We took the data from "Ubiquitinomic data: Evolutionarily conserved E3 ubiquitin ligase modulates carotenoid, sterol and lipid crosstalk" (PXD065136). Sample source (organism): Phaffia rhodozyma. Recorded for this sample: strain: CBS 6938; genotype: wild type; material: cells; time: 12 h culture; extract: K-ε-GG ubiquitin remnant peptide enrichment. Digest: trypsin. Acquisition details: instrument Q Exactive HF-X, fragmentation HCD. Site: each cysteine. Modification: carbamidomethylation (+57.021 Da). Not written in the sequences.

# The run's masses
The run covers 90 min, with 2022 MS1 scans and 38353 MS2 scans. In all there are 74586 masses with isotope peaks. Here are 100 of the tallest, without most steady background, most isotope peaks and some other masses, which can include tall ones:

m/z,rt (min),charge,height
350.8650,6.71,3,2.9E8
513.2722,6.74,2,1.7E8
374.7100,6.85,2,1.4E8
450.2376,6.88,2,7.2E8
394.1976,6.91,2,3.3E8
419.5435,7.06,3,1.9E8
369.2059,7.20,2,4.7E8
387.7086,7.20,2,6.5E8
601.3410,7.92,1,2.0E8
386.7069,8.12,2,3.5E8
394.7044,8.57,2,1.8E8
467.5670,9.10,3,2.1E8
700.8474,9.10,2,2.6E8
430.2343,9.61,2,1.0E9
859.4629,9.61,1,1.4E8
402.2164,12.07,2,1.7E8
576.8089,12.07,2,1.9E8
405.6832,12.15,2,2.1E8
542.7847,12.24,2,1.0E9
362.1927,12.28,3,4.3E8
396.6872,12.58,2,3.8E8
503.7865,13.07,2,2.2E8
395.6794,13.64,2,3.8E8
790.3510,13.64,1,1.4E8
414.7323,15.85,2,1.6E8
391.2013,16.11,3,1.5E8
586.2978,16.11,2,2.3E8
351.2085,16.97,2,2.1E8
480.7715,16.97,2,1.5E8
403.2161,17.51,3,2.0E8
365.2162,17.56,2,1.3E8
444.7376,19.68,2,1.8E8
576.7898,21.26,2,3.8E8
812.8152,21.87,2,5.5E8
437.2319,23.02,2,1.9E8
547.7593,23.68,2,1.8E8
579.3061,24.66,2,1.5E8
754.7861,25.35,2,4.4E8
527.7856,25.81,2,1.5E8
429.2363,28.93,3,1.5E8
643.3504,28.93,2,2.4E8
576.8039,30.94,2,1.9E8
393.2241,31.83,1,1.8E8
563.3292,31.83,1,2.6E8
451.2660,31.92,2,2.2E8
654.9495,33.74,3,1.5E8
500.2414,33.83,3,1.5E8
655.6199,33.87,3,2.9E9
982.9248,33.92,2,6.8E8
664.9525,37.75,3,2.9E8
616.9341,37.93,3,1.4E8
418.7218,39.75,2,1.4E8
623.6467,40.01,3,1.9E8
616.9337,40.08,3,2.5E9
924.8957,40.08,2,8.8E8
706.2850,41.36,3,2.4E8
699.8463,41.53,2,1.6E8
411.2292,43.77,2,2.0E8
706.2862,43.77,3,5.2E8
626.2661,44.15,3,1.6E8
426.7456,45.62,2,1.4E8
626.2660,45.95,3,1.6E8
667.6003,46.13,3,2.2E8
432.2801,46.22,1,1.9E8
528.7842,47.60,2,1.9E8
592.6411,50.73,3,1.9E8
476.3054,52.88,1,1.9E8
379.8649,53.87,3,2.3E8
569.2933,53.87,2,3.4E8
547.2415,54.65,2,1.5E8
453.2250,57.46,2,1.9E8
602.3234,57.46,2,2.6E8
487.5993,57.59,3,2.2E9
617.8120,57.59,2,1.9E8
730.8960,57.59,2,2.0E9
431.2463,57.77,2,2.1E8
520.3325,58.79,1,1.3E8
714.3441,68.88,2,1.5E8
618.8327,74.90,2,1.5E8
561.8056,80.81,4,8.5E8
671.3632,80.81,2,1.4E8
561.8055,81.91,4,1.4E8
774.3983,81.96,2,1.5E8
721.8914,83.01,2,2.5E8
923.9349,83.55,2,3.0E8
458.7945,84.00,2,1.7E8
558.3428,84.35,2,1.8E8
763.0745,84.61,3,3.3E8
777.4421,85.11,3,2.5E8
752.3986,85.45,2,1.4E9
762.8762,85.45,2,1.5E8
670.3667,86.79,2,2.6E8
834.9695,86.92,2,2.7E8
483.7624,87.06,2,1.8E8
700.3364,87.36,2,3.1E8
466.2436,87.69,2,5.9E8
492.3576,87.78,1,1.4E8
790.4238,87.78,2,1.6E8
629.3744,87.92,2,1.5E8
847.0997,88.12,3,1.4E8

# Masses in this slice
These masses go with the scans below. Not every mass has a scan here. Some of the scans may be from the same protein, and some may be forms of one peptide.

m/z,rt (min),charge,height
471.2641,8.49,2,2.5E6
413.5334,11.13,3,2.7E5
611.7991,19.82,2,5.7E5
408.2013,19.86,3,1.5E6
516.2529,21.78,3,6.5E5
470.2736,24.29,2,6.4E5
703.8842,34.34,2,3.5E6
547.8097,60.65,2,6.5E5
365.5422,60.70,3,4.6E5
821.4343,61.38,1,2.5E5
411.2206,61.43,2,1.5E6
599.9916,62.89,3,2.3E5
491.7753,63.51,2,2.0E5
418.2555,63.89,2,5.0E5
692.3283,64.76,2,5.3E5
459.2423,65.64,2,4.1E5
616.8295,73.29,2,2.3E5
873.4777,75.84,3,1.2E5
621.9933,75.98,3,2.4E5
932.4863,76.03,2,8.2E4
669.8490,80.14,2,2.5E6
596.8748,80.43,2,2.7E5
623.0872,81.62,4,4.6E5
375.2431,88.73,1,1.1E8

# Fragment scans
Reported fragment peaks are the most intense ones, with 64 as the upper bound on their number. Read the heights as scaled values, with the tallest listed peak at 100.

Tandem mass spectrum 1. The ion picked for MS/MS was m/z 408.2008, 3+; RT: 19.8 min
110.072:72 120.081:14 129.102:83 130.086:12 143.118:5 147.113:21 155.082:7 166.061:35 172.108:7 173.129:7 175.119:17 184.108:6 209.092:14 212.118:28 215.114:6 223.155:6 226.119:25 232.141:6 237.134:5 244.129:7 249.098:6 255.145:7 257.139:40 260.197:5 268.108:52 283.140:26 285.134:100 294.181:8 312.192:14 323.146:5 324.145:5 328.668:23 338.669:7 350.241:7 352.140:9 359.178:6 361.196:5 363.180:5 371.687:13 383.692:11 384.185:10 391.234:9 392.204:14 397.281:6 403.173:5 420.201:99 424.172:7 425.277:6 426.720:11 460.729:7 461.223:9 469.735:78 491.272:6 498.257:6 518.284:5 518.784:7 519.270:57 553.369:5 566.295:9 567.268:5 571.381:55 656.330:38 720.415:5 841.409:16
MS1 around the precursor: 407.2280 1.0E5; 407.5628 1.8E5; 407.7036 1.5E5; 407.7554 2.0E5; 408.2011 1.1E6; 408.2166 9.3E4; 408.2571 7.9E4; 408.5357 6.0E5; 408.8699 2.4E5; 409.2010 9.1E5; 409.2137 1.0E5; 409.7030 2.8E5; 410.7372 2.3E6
Proposed peptide: FHPGQHVGMGR (very strong)
From: Large ribosomal subunit protein bL27m (A0A0F7SPS7, Phaffia rhodozyma)
What each peak is: b2+ = 285.13; y4+ = 420.20; y9++ = 469.74; imm. H = 110.07; y5+ = 519.27; a2+ = 257.14; y6+ = 656.33; internal PGQ = 283.14; y6++ = 328.67; y1+ = 175.12; y8+ = 841.41; imm. F = 120.08; y7-NH3++ = 384.19; y9-NH3++ = 461.22; internal PG = 155.08; y10+++ = 359.18; y2-NH3+ = 215.11; y2+ = 232.14; internal GQH = 323.15; y4-NH3+ = 403.17; b5+ = 567.27; y3+ = 363.18; internal HV = 237.13

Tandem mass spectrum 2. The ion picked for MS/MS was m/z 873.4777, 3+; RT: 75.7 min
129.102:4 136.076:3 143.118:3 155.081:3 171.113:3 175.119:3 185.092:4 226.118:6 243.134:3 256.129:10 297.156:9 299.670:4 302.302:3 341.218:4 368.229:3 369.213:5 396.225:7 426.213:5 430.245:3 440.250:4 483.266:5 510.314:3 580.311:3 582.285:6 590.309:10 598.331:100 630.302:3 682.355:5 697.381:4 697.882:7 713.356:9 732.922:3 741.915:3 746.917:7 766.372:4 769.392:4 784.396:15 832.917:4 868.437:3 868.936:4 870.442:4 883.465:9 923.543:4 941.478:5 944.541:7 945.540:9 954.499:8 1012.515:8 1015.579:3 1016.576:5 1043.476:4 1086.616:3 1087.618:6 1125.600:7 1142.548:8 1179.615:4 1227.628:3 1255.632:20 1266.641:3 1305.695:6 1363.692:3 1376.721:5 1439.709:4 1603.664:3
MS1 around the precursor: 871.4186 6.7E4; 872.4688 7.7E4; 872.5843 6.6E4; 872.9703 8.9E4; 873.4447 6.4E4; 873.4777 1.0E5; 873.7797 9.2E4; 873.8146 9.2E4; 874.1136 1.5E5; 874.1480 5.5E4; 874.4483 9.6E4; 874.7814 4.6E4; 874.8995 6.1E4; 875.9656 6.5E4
Proposed peptide: KIGQVLFHPTASNVLAATSGDHVVR selected as M+1 (strong)
From: Coronin (A0A0F7SSY7, Phaffia rhodozyma)
What each peak is: y10+ = 1012.52; b13++ 13C = 697.88; b14++ = 746.92; y11+ = 1125.60; b13-NH3+ = 1376.72; y9+ = 941.48; y23-H2O++ = 1179.62; b13++ = 697.38; y7+ = 769.39; y8+ = 870.44; b8+ = 923.54; y4+ = 510.31; y1+ = 175.12

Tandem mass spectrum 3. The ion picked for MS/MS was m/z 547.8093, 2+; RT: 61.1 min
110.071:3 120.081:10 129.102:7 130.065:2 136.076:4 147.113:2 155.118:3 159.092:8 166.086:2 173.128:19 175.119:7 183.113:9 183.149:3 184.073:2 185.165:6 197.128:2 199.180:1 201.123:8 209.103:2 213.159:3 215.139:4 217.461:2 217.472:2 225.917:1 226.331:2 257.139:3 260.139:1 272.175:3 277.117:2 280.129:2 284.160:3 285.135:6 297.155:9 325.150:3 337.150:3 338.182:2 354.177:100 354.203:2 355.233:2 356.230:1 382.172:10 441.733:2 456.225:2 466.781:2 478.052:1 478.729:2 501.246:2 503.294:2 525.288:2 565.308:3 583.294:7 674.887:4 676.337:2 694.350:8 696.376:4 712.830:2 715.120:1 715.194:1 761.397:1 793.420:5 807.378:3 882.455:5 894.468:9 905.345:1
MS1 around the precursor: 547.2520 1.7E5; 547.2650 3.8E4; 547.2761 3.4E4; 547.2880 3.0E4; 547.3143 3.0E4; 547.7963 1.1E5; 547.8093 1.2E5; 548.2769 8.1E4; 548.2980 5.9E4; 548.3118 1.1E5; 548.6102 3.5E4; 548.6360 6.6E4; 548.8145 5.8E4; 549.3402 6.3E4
Proposed peptide: LVWLGVHDR (strong)
From: Coronin (A0A0F7SSY7, Phaffia rhodozyma)
What each peak is: imm. W = 159.09; y5+ = 583.29; y1+ = 175.12; a2+ = 185.17; y7+ = 882.46; y6+ = 696.38; imm. H = 110.07; b2+ = 213.16; y7++ = 441.73

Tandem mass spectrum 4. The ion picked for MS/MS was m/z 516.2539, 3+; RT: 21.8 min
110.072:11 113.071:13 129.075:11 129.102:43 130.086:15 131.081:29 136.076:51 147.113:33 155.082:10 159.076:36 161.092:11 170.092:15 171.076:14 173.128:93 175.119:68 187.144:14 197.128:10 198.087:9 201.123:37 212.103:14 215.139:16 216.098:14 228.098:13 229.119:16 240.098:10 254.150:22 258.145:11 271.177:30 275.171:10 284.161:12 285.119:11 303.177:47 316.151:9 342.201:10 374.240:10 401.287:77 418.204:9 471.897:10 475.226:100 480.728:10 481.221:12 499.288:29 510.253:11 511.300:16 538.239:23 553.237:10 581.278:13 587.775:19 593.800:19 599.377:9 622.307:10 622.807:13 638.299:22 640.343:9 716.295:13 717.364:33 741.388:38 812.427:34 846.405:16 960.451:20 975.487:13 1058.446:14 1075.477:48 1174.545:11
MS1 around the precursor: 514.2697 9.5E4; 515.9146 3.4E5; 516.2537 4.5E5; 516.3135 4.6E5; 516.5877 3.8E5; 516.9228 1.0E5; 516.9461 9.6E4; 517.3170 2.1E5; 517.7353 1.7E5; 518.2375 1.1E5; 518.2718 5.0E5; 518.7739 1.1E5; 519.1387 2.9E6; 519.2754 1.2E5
Proposed peptide: ASLTVDNEK[+114.0429]GDGAR (very strong)
From: Peroxisomal biogenesis protein (Peroxin) (A0A0F7SEH0, Phaffia rhodozyma)
What each peak is: y5+ = 475.23; y1+ = 175.12; y9+ = 1075.48; y3+ = 303.18; b2+ = 159.08; y6+ = 717.36; a2+ = 131.08; y9++ = 538.24; y11++ = 638.30; b3-H2O+ = 254.15; y8+ = 960.45; y10++ = 587.78; y7+ = 846.41; y9-NH3+ = 1058.45; y10+ = 1174.55; precursor-H2O+++ = 510.25; y8++ = 480.73; internal TVD = 316.15; y4+ = 418.20

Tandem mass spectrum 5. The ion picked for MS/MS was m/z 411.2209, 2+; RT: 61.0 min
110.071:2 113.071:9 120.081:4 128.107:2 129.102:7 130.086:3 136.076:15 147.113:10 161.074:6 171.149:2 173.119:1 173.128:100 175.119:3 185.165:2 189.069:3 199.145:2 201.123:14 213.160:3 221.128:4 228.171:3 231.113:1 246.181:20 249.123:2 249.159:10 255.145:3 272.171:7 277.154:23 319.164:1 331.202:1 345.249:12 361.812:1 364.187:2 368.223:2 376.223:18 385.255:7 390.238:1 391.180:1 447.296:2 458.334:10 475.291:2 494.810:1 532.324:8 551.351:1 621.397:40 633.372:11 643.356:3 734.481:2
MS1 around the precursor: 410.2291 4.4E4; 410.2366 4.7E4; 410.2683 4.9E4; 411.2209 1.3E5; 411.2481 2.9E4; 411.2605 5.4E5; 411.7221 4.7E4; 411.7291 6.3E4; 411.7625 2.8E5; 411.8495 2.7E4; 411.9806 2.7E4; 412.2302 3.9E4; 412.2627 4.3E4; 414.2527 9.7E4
Proposed peptide: GMTFLPR (strong)
From: Coronin (A0A0F7SSY7, Phaffia rhodozyma)
What each peak is: y5+ = 633.37; y4+ = 532.32; y3+ = 385.26; y2+ = 272.17; a2+ = 161.07; imm. F = 120.08; b2+ = 189.07; y2-NH3+ = 255.15; y1+ = 175.12

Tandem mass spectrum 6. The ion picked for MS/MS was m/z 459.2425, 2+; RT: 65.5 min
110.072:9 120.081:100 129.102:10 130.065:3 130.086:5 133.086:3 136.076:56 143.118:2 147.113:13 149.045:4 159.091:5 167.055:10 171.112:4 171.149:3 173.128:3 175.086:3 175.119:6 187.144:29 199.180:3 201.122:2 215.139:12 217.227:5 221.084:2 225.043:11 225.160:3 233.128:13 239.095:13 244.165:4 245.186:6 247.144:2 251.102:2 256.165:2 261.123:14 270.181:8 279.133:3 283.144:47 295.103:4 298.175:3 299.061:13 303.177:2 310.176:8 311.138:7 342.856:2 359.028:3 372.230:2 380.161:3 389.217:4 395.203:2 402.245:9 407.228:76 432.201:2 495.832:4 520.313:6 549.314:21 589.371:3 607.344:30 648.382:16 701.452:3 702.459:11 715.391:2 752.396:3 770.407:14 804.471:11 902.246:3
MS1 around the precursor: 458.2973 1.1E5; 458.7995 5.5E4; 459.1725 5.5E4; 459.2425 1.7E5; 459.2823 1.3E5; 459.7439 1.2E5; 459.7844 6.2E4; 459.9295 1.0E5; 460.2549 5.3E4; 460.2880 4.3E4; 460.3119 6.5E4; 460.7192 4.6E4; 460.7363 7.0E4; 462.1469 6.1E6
Proposed peptide: FYSLPYK (very strong)
From: Large ribosomal subunit protein bL27m (A0A0F7SPS7, Phaffia rhodozyma)
What each peak is: imm. F = 120.08; y3+ = 407.23; imm. Y = 136.08; a2+ = 283.14; y5+ = 607.34; internal PY = 261.12; y6+ = 770.41; y1+ = 147.11; internal PY-CO = 233.13; y1-H2O+ = 129.10; y2+ = 310.18; b2+ = 311.14; y4+ = 520.31; y1-NH3+ = 130.09; y3-H2O+ = 389.22; internal SL-CO = 173.13; y6-H2O+ = 752.40; internal SLP = 298.18; b3-H2O+ = 380.16; internal SL = 201.12; internal YS = 251.10
Likely also present: LGVVFVAGR (2+, m/z 459.28): b2+ = 171.11; y1+ = 175.12; b3+ = 270.18; y3+ = 303.18; y4+ = 402.25; y5+ = 549.31; y6+ = 648.38; y8+ = 804.47

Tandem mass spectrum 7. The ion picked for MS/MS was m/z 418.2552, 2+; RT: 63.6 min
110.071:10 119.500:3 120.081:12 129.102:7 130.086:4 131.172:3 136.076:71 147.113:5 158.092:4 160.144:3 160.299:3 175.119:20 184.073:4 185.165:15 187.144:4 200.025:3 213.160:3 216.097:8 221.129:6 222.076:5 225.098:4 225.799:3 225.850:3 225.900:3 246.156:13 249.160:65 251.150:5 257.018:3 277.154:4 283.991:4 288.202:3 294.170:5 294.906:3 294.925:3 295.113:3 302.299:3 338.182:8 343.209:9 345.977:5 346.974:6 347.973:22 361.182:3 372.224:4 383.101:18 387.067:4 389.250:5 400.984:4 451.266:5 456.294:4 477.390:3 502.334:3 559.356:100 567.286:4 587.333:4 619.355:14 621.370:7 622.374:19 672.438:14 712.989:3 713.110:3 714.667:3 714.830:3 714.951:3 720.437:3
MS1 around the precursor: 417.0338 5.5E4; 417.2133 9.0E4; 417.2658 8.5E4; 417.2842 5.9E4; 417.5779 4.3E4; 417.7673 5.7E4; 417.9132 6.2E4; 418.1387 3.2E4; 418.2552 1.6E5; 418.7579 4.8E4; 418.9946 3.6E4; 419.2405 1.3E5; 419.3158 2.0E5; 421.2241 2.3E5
Proposed peptide: YIGITLR (very strong)
From: Large ribosomal subunit protein bL27m (A0A0F7SPS7, Phaffia rhodozyma)
What each peak is: y5+ = 559.36; imm. Y = 136.08; a2+ = 249.16; y1+ = 175.12; y6+ = 672.44; y3+ = 389.25; y1-NH3+ = 158.09; b2+ = 277.15; y3-NH3+ = 372.22; y2+ = 288.20; y4+ = 502.33

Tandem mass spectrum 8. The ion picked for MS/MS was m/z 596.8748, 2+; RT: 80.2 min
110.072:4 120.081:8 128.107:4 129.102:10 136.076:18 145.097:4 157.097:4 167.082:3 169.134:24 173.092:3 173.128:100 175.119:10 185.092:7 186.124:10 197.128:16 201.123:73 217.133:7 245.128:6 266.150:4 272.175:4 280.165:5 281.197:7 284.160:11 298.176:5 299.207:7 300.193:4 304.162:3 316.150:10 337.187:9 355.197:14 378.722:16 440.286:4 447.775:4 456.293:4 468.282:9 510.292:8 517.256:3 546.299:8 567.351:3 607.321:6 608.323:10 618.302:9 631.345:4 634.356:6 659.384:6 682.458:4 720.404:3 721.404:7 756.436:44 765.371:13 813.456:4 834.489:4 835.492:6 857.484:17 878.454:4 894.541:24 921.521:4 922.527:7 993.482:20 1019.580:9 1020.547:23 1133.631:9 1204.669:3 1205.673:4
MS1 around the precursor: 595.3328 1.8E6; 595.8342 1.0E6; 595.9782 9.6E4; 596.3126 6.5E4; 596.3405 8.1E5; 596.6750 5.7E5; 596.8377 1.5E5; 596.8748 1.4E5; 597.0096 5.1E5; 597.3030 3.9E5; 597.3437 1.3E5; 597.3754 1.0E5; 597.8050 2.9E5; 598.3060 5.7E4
Proposed peptide: GKLPDILPLAR (strong)
From: Coronin (A0A0F7SSY7, Phaffia rhodozyma)
What each peak is: y8+ = 894.54; b2+ = 186.12; y1+ = 175.12; b3+ = 299.21; b3-H2O+ = 281.20; y4+ = 456.29; y6+ = 682.46; y8++ = 447.78
Likely also present: TVDLFTMNPR (2+, m/z 597.30): b2+ = 201.12; b3+ = 316.15; y4+ = 517.26; y5+ = 618.30; y6+ = 765.37; y7+ = 878.45; y8+ = 993.48

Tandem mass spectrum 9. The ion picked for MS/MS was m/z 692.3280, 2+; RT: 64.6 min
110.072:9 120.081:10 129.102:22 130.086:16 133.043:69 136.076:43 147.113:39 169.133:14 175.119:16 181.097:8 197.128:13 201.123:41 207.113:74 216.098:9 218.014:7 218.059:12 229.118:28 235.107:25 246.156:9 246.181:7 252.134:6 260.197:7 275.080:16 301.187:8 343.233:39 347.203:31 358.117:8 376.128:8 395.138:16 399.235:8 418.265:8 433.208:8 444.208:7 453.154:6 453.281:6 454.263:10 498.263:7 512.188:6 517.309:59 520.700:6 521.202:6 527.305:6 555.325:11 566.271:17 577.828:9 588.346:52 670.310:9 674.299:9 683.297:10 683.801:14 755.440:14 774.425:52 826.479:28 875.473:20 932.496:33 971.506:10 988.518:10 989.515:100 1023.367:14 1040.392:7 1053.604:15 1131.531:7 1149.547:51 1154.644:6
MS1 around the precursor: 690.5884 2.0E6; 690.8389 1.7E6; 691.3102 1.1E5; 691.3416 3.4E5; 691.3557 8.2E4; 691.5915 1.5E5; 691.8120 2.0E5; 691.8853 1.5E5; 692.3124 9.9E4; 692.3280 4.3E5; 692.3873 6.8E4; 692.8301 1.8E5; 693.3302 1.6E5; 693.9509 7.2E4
Proposed peptide: AYCGGTWAGITAR (very strong)
From: Alpha-amylase (A0A0F7SN13, Phaffia rhodozyma)
What each peak is: y10+ = 989.52; a2+ = 207.11; imm. C(cam) = 133.04; y5+ = 517.31; y6+ = 588.35; y7+ = 774.43; y11+ = 1149.55; imm. Y = 136.08; y9+ = 932.50; y3+ = 347.20; b2+ = 235.11; y8+ = 875.47; y11-H2O++ = 566.27; b3+ = 395.14; internal CGG = 275.08; y1+ = 175.12; internal CG = 218.06; y10-H2O+ = 971.51; y2+ = 246.16; internal GGT = 216.10; internal CGGT = 376.13; y11-H2O+ = 1131.53

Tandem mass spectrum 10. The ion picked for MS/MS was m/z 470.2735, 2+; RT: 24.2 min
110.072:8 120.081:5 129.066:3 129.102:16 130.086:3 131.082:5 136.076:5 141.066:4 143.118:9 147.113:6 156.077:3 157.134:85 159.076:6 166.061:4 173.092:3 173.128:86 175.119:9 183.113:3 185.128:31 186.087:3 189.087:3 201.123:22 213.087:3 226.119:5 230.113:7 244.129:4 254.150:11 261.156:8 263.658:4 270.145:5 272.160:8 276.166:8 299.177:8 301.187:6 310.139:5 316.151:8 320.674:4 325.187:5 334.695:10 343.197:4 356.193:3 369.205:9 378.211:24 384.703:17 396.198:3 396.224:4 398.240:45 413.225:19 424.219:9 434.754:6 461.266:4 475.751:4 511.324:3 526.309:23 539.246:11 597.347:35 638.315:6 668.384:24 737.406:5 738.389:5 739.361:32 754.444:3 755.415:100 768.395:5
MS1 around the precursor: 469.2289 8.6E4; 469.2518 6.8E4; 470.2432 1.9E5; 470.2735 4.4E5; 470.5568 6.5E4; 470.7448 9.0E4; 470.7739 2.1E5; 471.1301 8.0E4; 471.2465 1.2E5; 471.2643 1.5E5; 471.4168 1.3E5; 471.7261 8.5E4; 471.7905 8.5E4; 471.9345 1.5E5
Proposed peptide: ALSAALHTR (very strong)
From: Alpha-amylase (A0A0F7SN13, Phaffia rhodozyma)
What each peak is: y7+ = 755.42; internal LS-CO = 173.13; a2+ = 157.13; y5+ = 597.35; b2+ = 185.13; y7++ = 378.21; y6+ = 668.38; y4+ = 526.31; internal LS = 201.12; y3+ = 413.23; b3-H2O+ = 254.15; y6++ = 334.70; y7-H2O++ = 369.21; y1+ = 175.12; imm. H = 110.07; y5++ = 299.18; y2+ = 276.17; b3+ = 272.16; internal SAA = 230.11; internal SA = 159.08; y8++ = 434.75; b4-H2O+ = 325.19; y7-H2O+ = 737.41; internal SA-CO = 131.08; y7-NH3+ = 738.39; precursor-H2O++ = 461.27; y4++ = 263.66; internal SA-H2O = 141.07; b5-H2O+ = 396.22; b4+ = 343.20; internal LS-H2O = 183.11; y3-NH3+ = 396.20

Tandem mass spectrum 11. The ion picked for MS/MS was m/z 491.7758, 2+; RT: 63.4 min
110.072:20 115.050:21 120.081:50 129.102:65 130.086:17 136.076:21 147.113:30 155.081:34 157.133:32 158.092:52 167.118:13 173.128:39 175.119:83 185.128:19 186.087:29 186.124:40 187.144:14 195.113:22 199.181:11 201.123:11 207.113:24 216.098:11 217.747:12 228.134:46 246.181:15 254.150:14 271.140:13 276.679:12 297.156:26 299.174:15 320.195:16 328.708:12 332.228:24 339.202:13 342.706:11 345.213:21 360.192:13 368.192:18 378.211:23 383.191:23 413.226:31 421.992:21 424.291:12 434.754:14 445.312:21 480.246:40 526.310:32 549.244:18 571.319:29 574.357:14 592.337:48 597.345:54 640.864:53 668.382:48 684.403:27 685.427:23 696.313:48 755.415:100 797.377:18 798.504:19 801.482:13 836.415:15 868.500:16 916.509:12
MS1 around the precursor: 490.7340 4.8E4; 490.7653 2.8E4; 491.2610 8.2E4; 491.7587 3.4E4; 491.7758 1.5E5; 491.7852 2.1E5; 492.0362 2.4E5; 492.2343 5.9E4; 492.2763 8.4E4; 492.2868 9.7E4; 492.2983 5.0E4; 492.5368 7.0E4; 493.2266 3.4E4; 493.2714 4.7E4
Against scan 10, this peptide measures about 43.00 Da heavier. Shared peaks include scan 10's y3+, y4+, y5+, y5++, y6+, y7+, y7++ and y8++. Moved by the same mass: scan 10's b2+ to 228.13.
Proposed peptide: [+43.0058]-ALSAALHTR (strong)
From: Alpha-amylase (A0A0F7SN13, Phaffia rhodozyma)
What each peak is: y7+ = 755.42; y1+ = 175.12; y5+ = 597.35; y1-NH3+ = 158.09; y6+ = 668.38; b2+ = 228.13; y4+ = 526.31; y3+ = 413.23; b3-H2O+ = 297.16; y7++ = 378.21; b1+ = 115.05; imm. H = 110.07; b4-H2O+ = 368.19; y8+ = 868.50; y5++ = 299.17; y8++ = 434.75

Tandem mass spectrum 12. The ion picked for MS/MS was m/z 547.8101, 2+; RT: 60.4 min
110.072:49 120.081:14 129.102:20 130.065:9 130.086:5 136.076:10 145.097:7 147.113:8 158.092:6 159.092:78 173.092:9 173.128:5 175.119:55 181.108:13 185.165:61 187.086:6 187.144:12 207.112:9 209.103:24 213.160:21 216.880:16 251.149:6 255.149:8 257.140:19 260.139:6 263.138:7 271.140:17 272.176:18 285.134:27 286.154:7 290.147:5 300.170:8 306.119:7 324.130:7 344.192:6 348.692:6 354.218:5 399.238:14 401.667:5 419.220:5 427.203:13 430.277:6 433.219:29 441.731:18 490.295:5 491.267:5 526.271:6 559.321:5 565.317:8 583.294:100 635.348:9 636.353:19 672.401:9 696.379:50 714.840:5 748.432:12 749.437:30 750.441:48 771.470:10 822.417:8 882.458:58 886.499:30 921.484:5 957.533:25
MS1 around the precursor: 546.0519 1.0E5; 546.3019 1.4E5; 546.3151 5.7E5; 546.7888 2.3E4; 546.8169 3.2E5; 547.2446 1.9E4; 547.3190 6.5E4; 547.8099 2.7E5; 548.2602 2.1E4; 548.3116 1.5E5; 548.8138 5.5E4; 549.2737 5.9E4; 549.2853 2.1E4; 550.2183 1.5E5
Same precursor as scan 3. The peaks in common include scan 3's b2+, y1+, y5+, y6+, y7+ and y7++.
Proposed peptide: LVWLGVHDR (very strong)
From: Coronin (A0A0F7SSY7, Phaffia rhodozyma)
What each peak is: y5+ = 583.29; imm. W = 159.09; a2+ = 185.17; y7+ = 882.46; y1+ = 175.12; y6+ = 696.38; imm. H = 110.07; y7-NH3++ = 433.22; b2+ = 213.16; internal WL-CO = 272.18; y7++ = 441.73; b3+ = 399.24; y3+ = 427.20; internal WL = 300.17; internal VW = 286.15; y4+ = 526.27; y6++ = 348.69; y1-NH3+ = 158.09; y2+ = 290.15; y8++ = 491.27

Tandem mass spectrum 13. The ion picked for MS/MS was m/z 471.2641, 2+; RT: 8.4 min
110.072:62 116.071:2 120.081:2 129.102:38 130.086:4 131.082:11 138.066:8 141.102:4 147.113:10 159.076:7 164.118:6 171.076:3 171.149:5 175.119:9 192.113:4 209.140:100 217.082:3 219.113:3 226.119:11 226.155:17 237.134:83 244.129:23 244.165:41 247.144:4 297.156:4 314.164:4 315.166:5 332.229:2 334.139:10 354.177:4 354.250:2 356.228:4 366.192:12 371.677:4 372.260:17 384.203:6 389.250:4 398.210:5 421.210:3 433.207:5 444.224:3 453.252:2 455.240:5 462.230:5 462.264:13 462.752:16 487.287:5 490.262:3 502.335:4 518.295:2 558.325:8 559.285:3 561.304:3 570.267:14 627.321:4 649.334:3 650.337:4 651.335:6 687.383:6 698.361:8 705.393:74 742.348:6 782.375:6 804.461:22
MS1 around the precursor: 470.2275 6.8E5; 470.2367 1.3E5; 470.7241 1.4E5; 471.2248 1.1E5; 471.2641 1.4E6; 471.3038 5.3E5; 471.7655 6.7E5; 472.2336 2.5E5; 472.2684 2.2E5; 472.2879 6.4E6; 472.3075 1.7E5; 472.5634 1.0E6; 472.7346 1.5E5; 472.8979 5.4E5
Proposed peptide: HVFADKPK (very strong)
From: Coronin (A0A0F7SSY7, Phaffia rhodozyma)
What each peak is: a2+ = 209.14; b2+ = 237.13; y6+ = 705.39; imm. H = 110.07; y2+ = 244.17; y1-H2O+ = 129.10; internal DK = 244.13; y7+ = 804.46; y3+ = 372.26; y2-H2O+ = 226.16; precursor-NH3++ = 462.75; b5+ = 570.27; b3-H2O+ = 366.19; internal FAD = 334.14; y1+ = 147.11; b6+ = 698.36; y5+ = 558.33; b3+ = 384.20; y6-H2O+ = 687.38; b4+ = 455.24; internal VFAD = 433.21; internal ADK = 315.17; b7++ = 398.21; y4+ = 487.29; y1-NH3+ = 130.09; internal VF = 247.14; internal FA = 219.11; y3-H2O+ = 354.25; imm. F = 120.08

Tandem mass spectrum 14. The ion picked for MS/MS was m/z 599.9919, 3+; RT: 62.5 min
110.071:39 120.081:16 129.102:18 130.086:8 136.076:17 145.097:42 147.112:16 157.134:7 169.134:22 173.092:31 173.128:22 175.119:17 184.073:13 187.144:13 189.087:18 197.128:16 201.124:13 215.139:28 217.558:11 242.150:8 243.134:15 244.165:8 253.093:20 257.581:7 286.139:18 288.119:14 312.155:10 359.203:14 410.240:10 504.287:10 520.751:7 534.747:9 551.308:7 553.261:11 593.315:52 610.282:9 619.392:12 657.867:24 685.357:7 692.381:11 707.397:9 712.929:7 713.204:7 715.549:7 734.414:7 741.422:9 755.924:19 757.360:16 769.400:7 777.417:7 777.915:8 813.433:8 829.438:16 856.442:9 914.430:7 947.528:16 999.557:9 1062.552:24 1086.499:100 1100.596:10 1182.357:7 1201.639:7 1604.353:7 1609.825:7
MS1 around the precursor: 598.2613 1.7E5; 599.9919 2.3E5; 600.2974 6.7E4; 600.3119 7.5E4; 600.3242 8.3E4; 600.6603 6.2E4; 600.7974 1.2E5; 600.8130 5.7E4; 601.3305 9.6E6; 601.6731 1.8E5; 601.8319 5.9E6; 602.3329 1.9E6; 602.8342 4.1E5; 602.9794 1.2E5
Proposed peptide: TADPVLTSAIHVPHPSR (very strong)
From: Phospholipase (A0A0F7SX15, Phaffia rhodozyma)
What each peak is: y5+ = 593.32; a2+ = 145.10; imm. H = 110.07; b2+ = 173.09; y12++ = 657.87; y14++ = 755.92; y1+ = 175.12; y7+ = 829.44; b3+ = 288.12; y3+ = 359.20; y6+ = 692.38; y10+ = 1100.60; internal DPV = 312.16; y14+++ = 504.29; b9+ = 856.44; y13++ = 707.40; y15++ = 813.43; y11+ = 1201.64
Likely also present: HDNVDFAIIR (2+, m/z 600.31): b2+ = 253.09; y5+ = 619.39; y6+ = 734.41; y8+ = 947.53; y9+ = 1062.55

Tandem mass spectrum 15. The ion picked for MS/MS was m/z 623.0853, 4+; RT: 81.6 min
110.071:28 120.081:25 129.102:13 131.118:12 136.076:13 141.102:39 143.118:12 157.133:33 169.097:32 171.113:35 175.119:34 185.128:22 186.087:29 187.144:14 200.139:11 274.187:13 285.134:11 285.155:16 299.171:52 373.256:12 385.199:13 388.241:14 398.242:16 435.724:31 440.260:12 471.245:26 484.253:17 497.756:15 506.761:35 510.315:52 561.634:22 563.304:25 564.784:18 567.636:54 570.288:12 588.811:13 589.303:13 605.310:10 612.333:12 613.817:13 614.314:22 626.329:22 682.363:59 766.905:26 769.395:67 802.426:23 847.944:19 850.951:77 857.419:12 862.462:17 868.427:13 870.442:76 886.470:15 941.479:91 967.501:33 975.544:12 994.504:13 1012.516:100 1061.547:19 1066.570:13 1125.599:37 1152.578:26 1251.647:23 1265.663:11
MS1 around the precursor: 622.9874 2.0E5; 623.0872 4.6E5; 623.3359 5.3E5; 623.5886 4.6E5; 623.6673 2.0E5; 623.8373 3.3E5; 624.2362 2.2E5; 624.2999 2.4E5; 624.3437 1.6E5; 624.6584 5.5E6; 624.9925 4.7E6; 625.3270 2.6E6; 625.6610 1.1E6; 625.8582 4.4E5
Proposed peptide: IGQVLFHPTASNVLAATSGDHVVR (very strong)
From: Coronin (A0A0F7SSY7, Phaffia rhodozyma)
What each peak is: y10+ = 1012.52; y9+ = 941.48; y8+ = 870.44; y7+ = 769.40; y6+ = 682.36; y4+ = 510.32; b3+ = 299.17; y11+ = 1125.60; b2+ = 171.11; y10++ = 506.76; y1+ = 175.12; internal LA-CO = 157.13; y8++ = 435.72; internal GQ = 186.09; imm. H = 110.07; y9++ = 471.25; y11++ = 563.30; imm. F = 120.08; internal LA = 185.13; y17++ = 847.94; internal GQV = 285.16; b4+ = 398.24; y10-H2O++ = 497.76; y10-H2O+ = 994.50; y2+ = 274.19; y7++ = 385.20; a2+ = 143.12; b9-H2O+ = 975.54; y3+ = 373.26; internal PTASNV = 570.29; b12+ = 1265.66; internal FH = 285.13

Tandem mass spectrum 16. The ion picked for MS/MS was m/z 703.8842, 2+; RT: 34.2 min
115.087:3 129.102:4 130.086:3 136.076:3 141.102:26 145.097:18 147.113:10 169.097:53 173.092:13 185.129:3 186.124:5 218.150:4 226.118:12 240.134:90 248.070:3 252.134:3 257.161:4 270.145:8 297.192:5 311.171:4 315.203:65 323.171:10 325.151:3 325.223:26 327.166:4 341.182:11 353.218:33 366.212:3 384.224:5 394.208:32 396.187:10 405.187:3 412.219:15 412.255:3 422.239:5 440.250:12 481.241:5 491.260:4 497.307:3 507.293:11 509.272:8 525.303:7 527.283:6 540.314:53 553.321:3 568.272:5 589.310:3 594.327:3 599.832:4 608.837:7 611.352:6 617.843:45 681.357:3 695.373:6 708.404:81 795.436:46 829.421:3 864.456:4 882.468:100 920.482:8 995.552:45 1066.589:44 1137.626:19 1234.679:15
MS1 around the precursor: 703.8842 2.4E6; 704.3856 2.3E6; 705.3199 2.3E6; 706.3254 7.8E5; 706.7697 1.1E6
Proposed peptide: TAPAALSSPAPQPAK (very strong)
From: Coronin (A0A0F7SSY7, Phaffia rhodozyma)
What each peak is: y9+ = 882.47; internal APA = 240.13; y7+ = 708.40; y3+ = 315.20; y5+ = 540.31; internal AP = 169.10; y8+ = 795.44; y10+ = 995.55; y13++ = 617.84; y11+ = 1066.59; internal PAAL = 353.22; b5-H2O+ = 394.21; internal AP-CO = 141.10; y12+ = 1137.63; a2+ = 145.10; b5+ = 412.22; y13+ = 1234.68; b2+ = 173.09; internal PQ = 226.12; internal PAALS = 440.25; b6-H2O+ = 507.29; b4+ = 341.18; b4-H2O+ = 323.17; y1+ = 147.11; b3+ = 270.15; y13-H2O++ = 608.84; b6+ = 525.30; y6+ = 611.35; internal PAALSS = 527.28; precursor-NH3++ = 695.37; y3-H2O+ = 297.19; a5+ = 384.22; y9-H2O+ = 864.46; y1-H2O+ = 129.10; internal APAA = 311.17; y2+ = 218.15; internal PAPQP = 491.26; a6+ = 497.31; b8-H2O+ = 681.36; y1-NH3+ = 130.09; b3-H2O+ = 252.13; b7-H2O+ = 594.33; internal AL = 185.13

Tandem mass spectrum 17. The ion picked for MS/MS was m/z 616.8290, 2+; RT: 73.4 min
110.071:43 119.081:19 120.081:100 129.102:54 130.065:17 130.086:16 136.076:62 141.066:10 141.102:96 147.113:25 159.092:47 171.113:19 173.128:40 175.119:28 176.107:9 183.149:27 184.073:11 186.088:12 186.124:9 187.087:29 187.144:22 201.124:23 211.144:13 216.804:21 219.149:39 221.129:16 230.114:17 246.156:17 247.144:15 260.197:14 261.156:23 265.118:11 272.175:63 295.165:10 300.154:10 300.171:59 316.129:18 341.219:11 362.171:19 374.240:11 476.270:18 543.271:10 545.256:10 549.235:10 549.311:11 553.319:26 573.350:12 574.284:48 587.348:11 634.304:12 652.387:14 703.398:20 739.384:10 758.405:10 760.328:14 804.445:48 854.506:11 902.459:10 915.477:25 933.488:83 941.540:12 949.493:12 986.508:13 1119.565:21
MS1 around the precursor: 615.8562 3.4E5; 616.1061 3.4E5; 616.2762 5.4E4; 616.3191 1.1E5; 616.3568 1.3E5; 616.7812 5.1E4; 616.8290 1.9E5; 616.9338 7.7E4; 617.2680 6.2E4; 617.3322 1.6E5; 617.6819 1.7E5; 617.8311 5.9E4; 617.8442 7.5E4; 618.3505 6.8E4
Proposed peptide: IWETGGLSEIK (very strong)
From: Coronin (A0A0F7SSY7, Phaffia rhodozyma)
What each peak is: y9+ = 933.49; a2+ = 272.18; b2+ = 300.17; y1-H2O+ = 129.10; y8+ = 804.45; imm. W = 159.09; y9-H2O+ = 915.48; y1+ = 147.11; y10+ = 1119.57; y7+ = 703.40; y4+ = 476.27; y1-NH3+ = 130.09; y2+ = 260.20; b7-H2O+ = 739.38

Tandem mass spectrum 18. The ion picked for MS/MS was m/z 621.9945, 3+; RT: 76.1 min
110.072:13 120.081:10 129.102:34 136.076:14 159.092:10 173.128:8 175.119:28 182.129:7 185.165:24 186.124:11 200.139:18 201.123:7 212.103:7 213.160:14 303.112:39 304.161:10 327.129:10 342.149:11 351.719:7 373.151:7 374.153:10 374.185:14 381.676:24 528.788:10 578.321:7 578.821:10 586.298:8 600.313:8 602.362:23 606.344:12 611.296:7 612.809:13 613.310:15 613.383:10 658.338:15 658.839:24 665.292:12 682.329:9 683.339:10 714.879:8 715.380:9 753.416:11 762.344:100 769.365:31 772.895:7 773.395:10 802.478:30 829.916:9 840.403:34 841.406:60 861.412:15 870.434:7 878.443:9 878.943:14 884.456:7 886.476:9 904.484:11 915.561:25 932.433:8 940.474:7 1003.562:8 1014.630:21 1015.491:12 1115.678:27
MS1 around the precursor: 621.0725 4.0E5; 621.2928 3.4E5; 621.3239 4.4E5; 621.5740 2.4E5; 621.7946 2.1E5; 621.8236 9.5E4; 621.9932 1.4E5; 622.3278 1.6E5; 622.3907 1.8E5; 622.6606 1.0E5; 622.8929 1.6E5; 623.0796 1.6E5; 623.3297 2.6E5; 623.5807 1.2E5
Proposed peptide: LAK[+114.0429]GFVSSVVPTMEER (strong)
From: Phospholipase (A0A0F7SX15, Phaffia rhodozyma)
What each peak is: y6+ = 762.34; y1+ = 175.12; y6++ = 381.68; y7+ = 861.41; y5+ = 665.29; b8+ = 904.48; y2+ = 304.16; imm. F = 120.08; b8-H2O+ = 886.48; y12-NH3++ = 682.33; b9+ = 1003.56
Likely also present: KTVLSLGLISGR (2+, m/z 622.39): y6+ = 602.36; y8+ = 802.48; y9+ = 915.56; y10+ = 1014.63; y11+ = 1115.68

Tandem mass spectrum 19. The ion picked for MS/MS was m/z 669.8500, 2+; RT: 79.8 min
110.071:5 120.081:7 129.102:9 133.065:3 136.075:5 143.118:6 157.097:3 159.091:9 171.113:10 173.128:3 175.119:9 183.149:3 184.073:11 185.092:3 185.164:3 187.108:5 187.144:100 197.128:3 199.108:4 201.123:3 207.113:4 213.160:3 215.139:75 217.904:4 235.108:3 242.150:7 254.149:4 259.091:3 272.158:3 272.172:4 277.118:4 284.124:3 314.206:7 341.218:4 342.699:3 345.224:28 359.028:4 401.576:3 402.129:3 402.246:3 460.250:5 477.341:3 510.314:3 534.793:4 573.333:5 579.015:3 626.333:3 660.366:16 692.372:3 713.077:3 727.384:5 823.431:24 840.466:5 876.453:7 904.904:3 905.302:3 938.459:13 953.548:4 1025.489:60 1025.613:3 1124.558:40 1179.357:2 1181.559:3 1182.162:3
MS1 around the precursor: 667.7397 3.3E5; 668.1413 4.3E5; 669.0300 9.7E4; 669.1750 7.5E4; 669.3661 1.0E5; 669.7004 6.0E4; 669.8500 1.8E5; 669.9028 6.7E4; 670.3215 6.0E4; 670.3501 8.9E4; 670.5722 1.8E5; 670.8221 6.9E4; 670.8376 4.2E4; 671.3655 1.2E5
Proposed peptide: TLVSDYSIDGLR (very strong)
From: Alpha-amylase (A0A0F7SN13, Phaffia rhodozyma)
What each peak is: a2+ = 187.14; b2+ = 215.14; y9+ = 1025.49; y10+ = 1124.56; y3+ = 345.22; y7+ = 823.43; y6+ = 660.37; y8+ = 938.46; internal GL = 171.11; y1+ = 175.12; b3+ = 314.21; internal GL-CO = 143.12; imm. Y = 136.08; internal VS = 187.11; y5+ = 573.33; y4+ = 460.25; internal SI-CO = 173.13; internal SI = 201.12; internal LV-CO = 185.16; b2-H2O+ = 197.13; internal LV = 213.16

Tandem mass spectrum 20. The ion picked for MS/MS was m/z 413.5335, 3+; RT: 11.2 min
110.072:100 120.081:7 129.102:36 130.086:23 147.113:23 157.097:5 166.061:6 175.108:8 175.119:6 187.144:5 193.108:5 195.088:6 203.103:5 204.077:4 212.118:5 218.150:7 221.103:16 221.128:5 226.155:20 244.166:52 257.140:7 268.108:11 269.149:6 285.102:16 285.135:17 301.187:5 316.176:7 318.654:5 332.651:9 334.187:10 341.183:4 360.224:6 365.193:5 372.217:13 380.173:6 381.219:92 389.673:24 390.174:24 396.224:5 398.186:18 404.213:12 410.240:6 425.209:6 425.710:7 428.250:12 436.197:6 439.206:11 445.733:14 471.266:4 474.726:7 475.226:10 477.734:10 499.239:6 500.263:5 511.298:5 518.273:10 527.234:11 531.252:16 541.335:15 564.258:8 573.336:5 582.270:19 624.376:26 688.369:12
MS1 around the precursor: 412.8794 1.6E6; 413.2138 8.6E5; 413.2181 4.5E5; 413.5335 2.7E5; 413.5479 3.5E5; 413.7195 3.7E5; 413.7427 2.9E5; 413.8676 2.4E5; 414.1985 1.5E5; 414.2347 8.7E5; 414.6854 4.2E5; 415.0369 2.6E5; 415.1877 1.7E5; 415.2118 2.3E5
Relative to scan 1, this peptide measures about 16.00 Da heavier. Recurring here: that scan's b2+ and y1+. Shifted by that mass, divided by the ion's charge: that scan's y4+ to 436.20, y9++ to 477.73.
Proposed peptide: FHPGQHVGM[+15.9949]GR (strong)
From: Large ribosomal subunit protein bL27m (A0A0F7SPS7, Phaffia rhodozyma)
What each peak is: imm. H = 110.07; b2+ = 285.14; y9-CH4SO++ = 445.73; b4+ = 439.21; y9++ = 477.73; a2+ = 257.14; imm. F = 120.08; y1+ = 175.12; y4+ = 436.20; y5-CH4SO+ = 471.27
Likely also present: HM[+15.9949]IPSPK (2+, m/z 413.22): y1+ = 147.11; y2+ = 244.17; b2+ = 285.10; b3+ = 398.19; y4+ = 428.25; y5+ = 541.34; b5+ = 582.27; y6+ = 688.37

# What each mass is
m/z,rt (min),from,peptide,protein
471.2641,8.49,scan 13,HVFADKPK,Coronin (A0A0F7SSY7)
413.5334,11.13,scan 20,FHPGQHVGM[+15.9949]GR,Large ribosomal subunit protein bL27m (A0A0F7SPS7)
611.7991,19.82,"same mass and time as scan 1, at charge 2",FHPGQHVGMGR,Large ribosomal subunit protein bL27m (A0A0F7SPS7)
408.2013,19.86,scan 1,FHPGQHVGMGR,Large ribosomal subunit protein bL27m (A0A0F7SPS7)
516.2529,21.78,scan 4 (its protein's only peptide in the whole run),ASLTVDNEK[+114.0429]GDGAR,Peroxisomal biogenesis protein (Peroxin) (A0A0F7SEH0) (rests on one peptide)
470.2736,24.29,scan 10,ALSAALHTR,Alpha-amylase (A0A0F7SN13)
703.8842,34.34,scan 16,TAPAALSSPAPQPAK,Coronin (A0A0F7SSY7)
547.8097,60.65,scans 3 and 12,LVWLGVHDR,Coronin (A0A0F7SSY7)
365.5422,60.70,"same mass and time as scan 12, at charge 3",LVWLGVHDR,Coronin (A0A0F7SSY7)
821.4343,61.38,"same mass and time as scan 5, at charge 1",GMTFLPR,Coronin (A0A0F7SSY7)
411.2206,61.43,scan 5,GMTFLPR,Coronin (A0A0F7SSY7)
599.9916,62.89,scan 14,TADPVLTSAIHVPHPSR,Phospholipase (A0A0F7SX15)
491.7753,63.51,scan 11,[+43.0058]-ALSAALHTR,Alpha-amylase (A0A0F7SN13)
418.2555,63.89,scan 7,YIGITLR,Large ribosomal subunit protein bL27m (A0A0F7SPS7)
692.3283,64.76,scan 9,AYCGGTWAGITAR,Alpha-amylase (A0A0F7SN13)
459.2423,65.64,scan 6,FYSLPYK,Large ribosomal subunit protein bL27m (A0A0F7SPS7)
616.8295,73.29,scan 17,IWETGGLSEIK,Coronin (A0A0F7SSY7)
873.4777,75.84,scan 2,KIGQVLFHPTASNVLAATSGDHVVR selected as M+1,Coronin (A0A0F7SSY7)
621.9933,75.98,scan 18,LAK[+114.0429]GFVSSVVPTMEER,Phospholipase (A0A0F7SX15)
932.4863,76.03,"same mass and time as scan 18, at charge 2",LAK[+114.0429]GFVSSVVPTMEER,Phospholipase (A0A0F7SX15)
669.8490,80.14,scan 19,TLVSDYSIDGLR,Alpha-amylase (A0A0F7SN13)
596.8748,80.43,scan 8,GKLPDILPLAR,Coronin (A0A0F7SSY7)
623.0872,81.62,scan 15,IGQVLFHPTASNVLAATSGDHVVR,Coronin (A0A0F7SSY7)
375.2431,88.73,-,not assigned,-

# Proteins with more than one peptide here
- Scans 1, 6, 7 and 20: 3 peptides of Large ribosomal subunit protein bL27m (A0A0F7SPS7, Phaffia rhodozyma). These scans cover residues 76-86, 100-106 and 140-146 of its 214 residues.
- Scans 2, 3, 5, 8, 12, 13, 15, 16 and 17: 8 peptides of Coronin (A0A0F7SSY7, Phaffia rhodozyma). These scans cover residues 12-19, 77-87, 150-174, 242-250, 266-276, 332-338 and 433-447 of its 573 residues.
- Scans 9, 10, 11 and 19: 3 peptides of Alpha-amylase (A0A0F7SN13, Phaffia rhodozyma). These scans cover residues 88-100, 153-161 and 245-256 of its 598 residues.
- Scans 14 and 18: 2 peptides of Phospholipase (A0A0F7SX15, Phaffia rhodozyma). These scans cover residues 321-337 and 1410-1425 of its 1730 residues.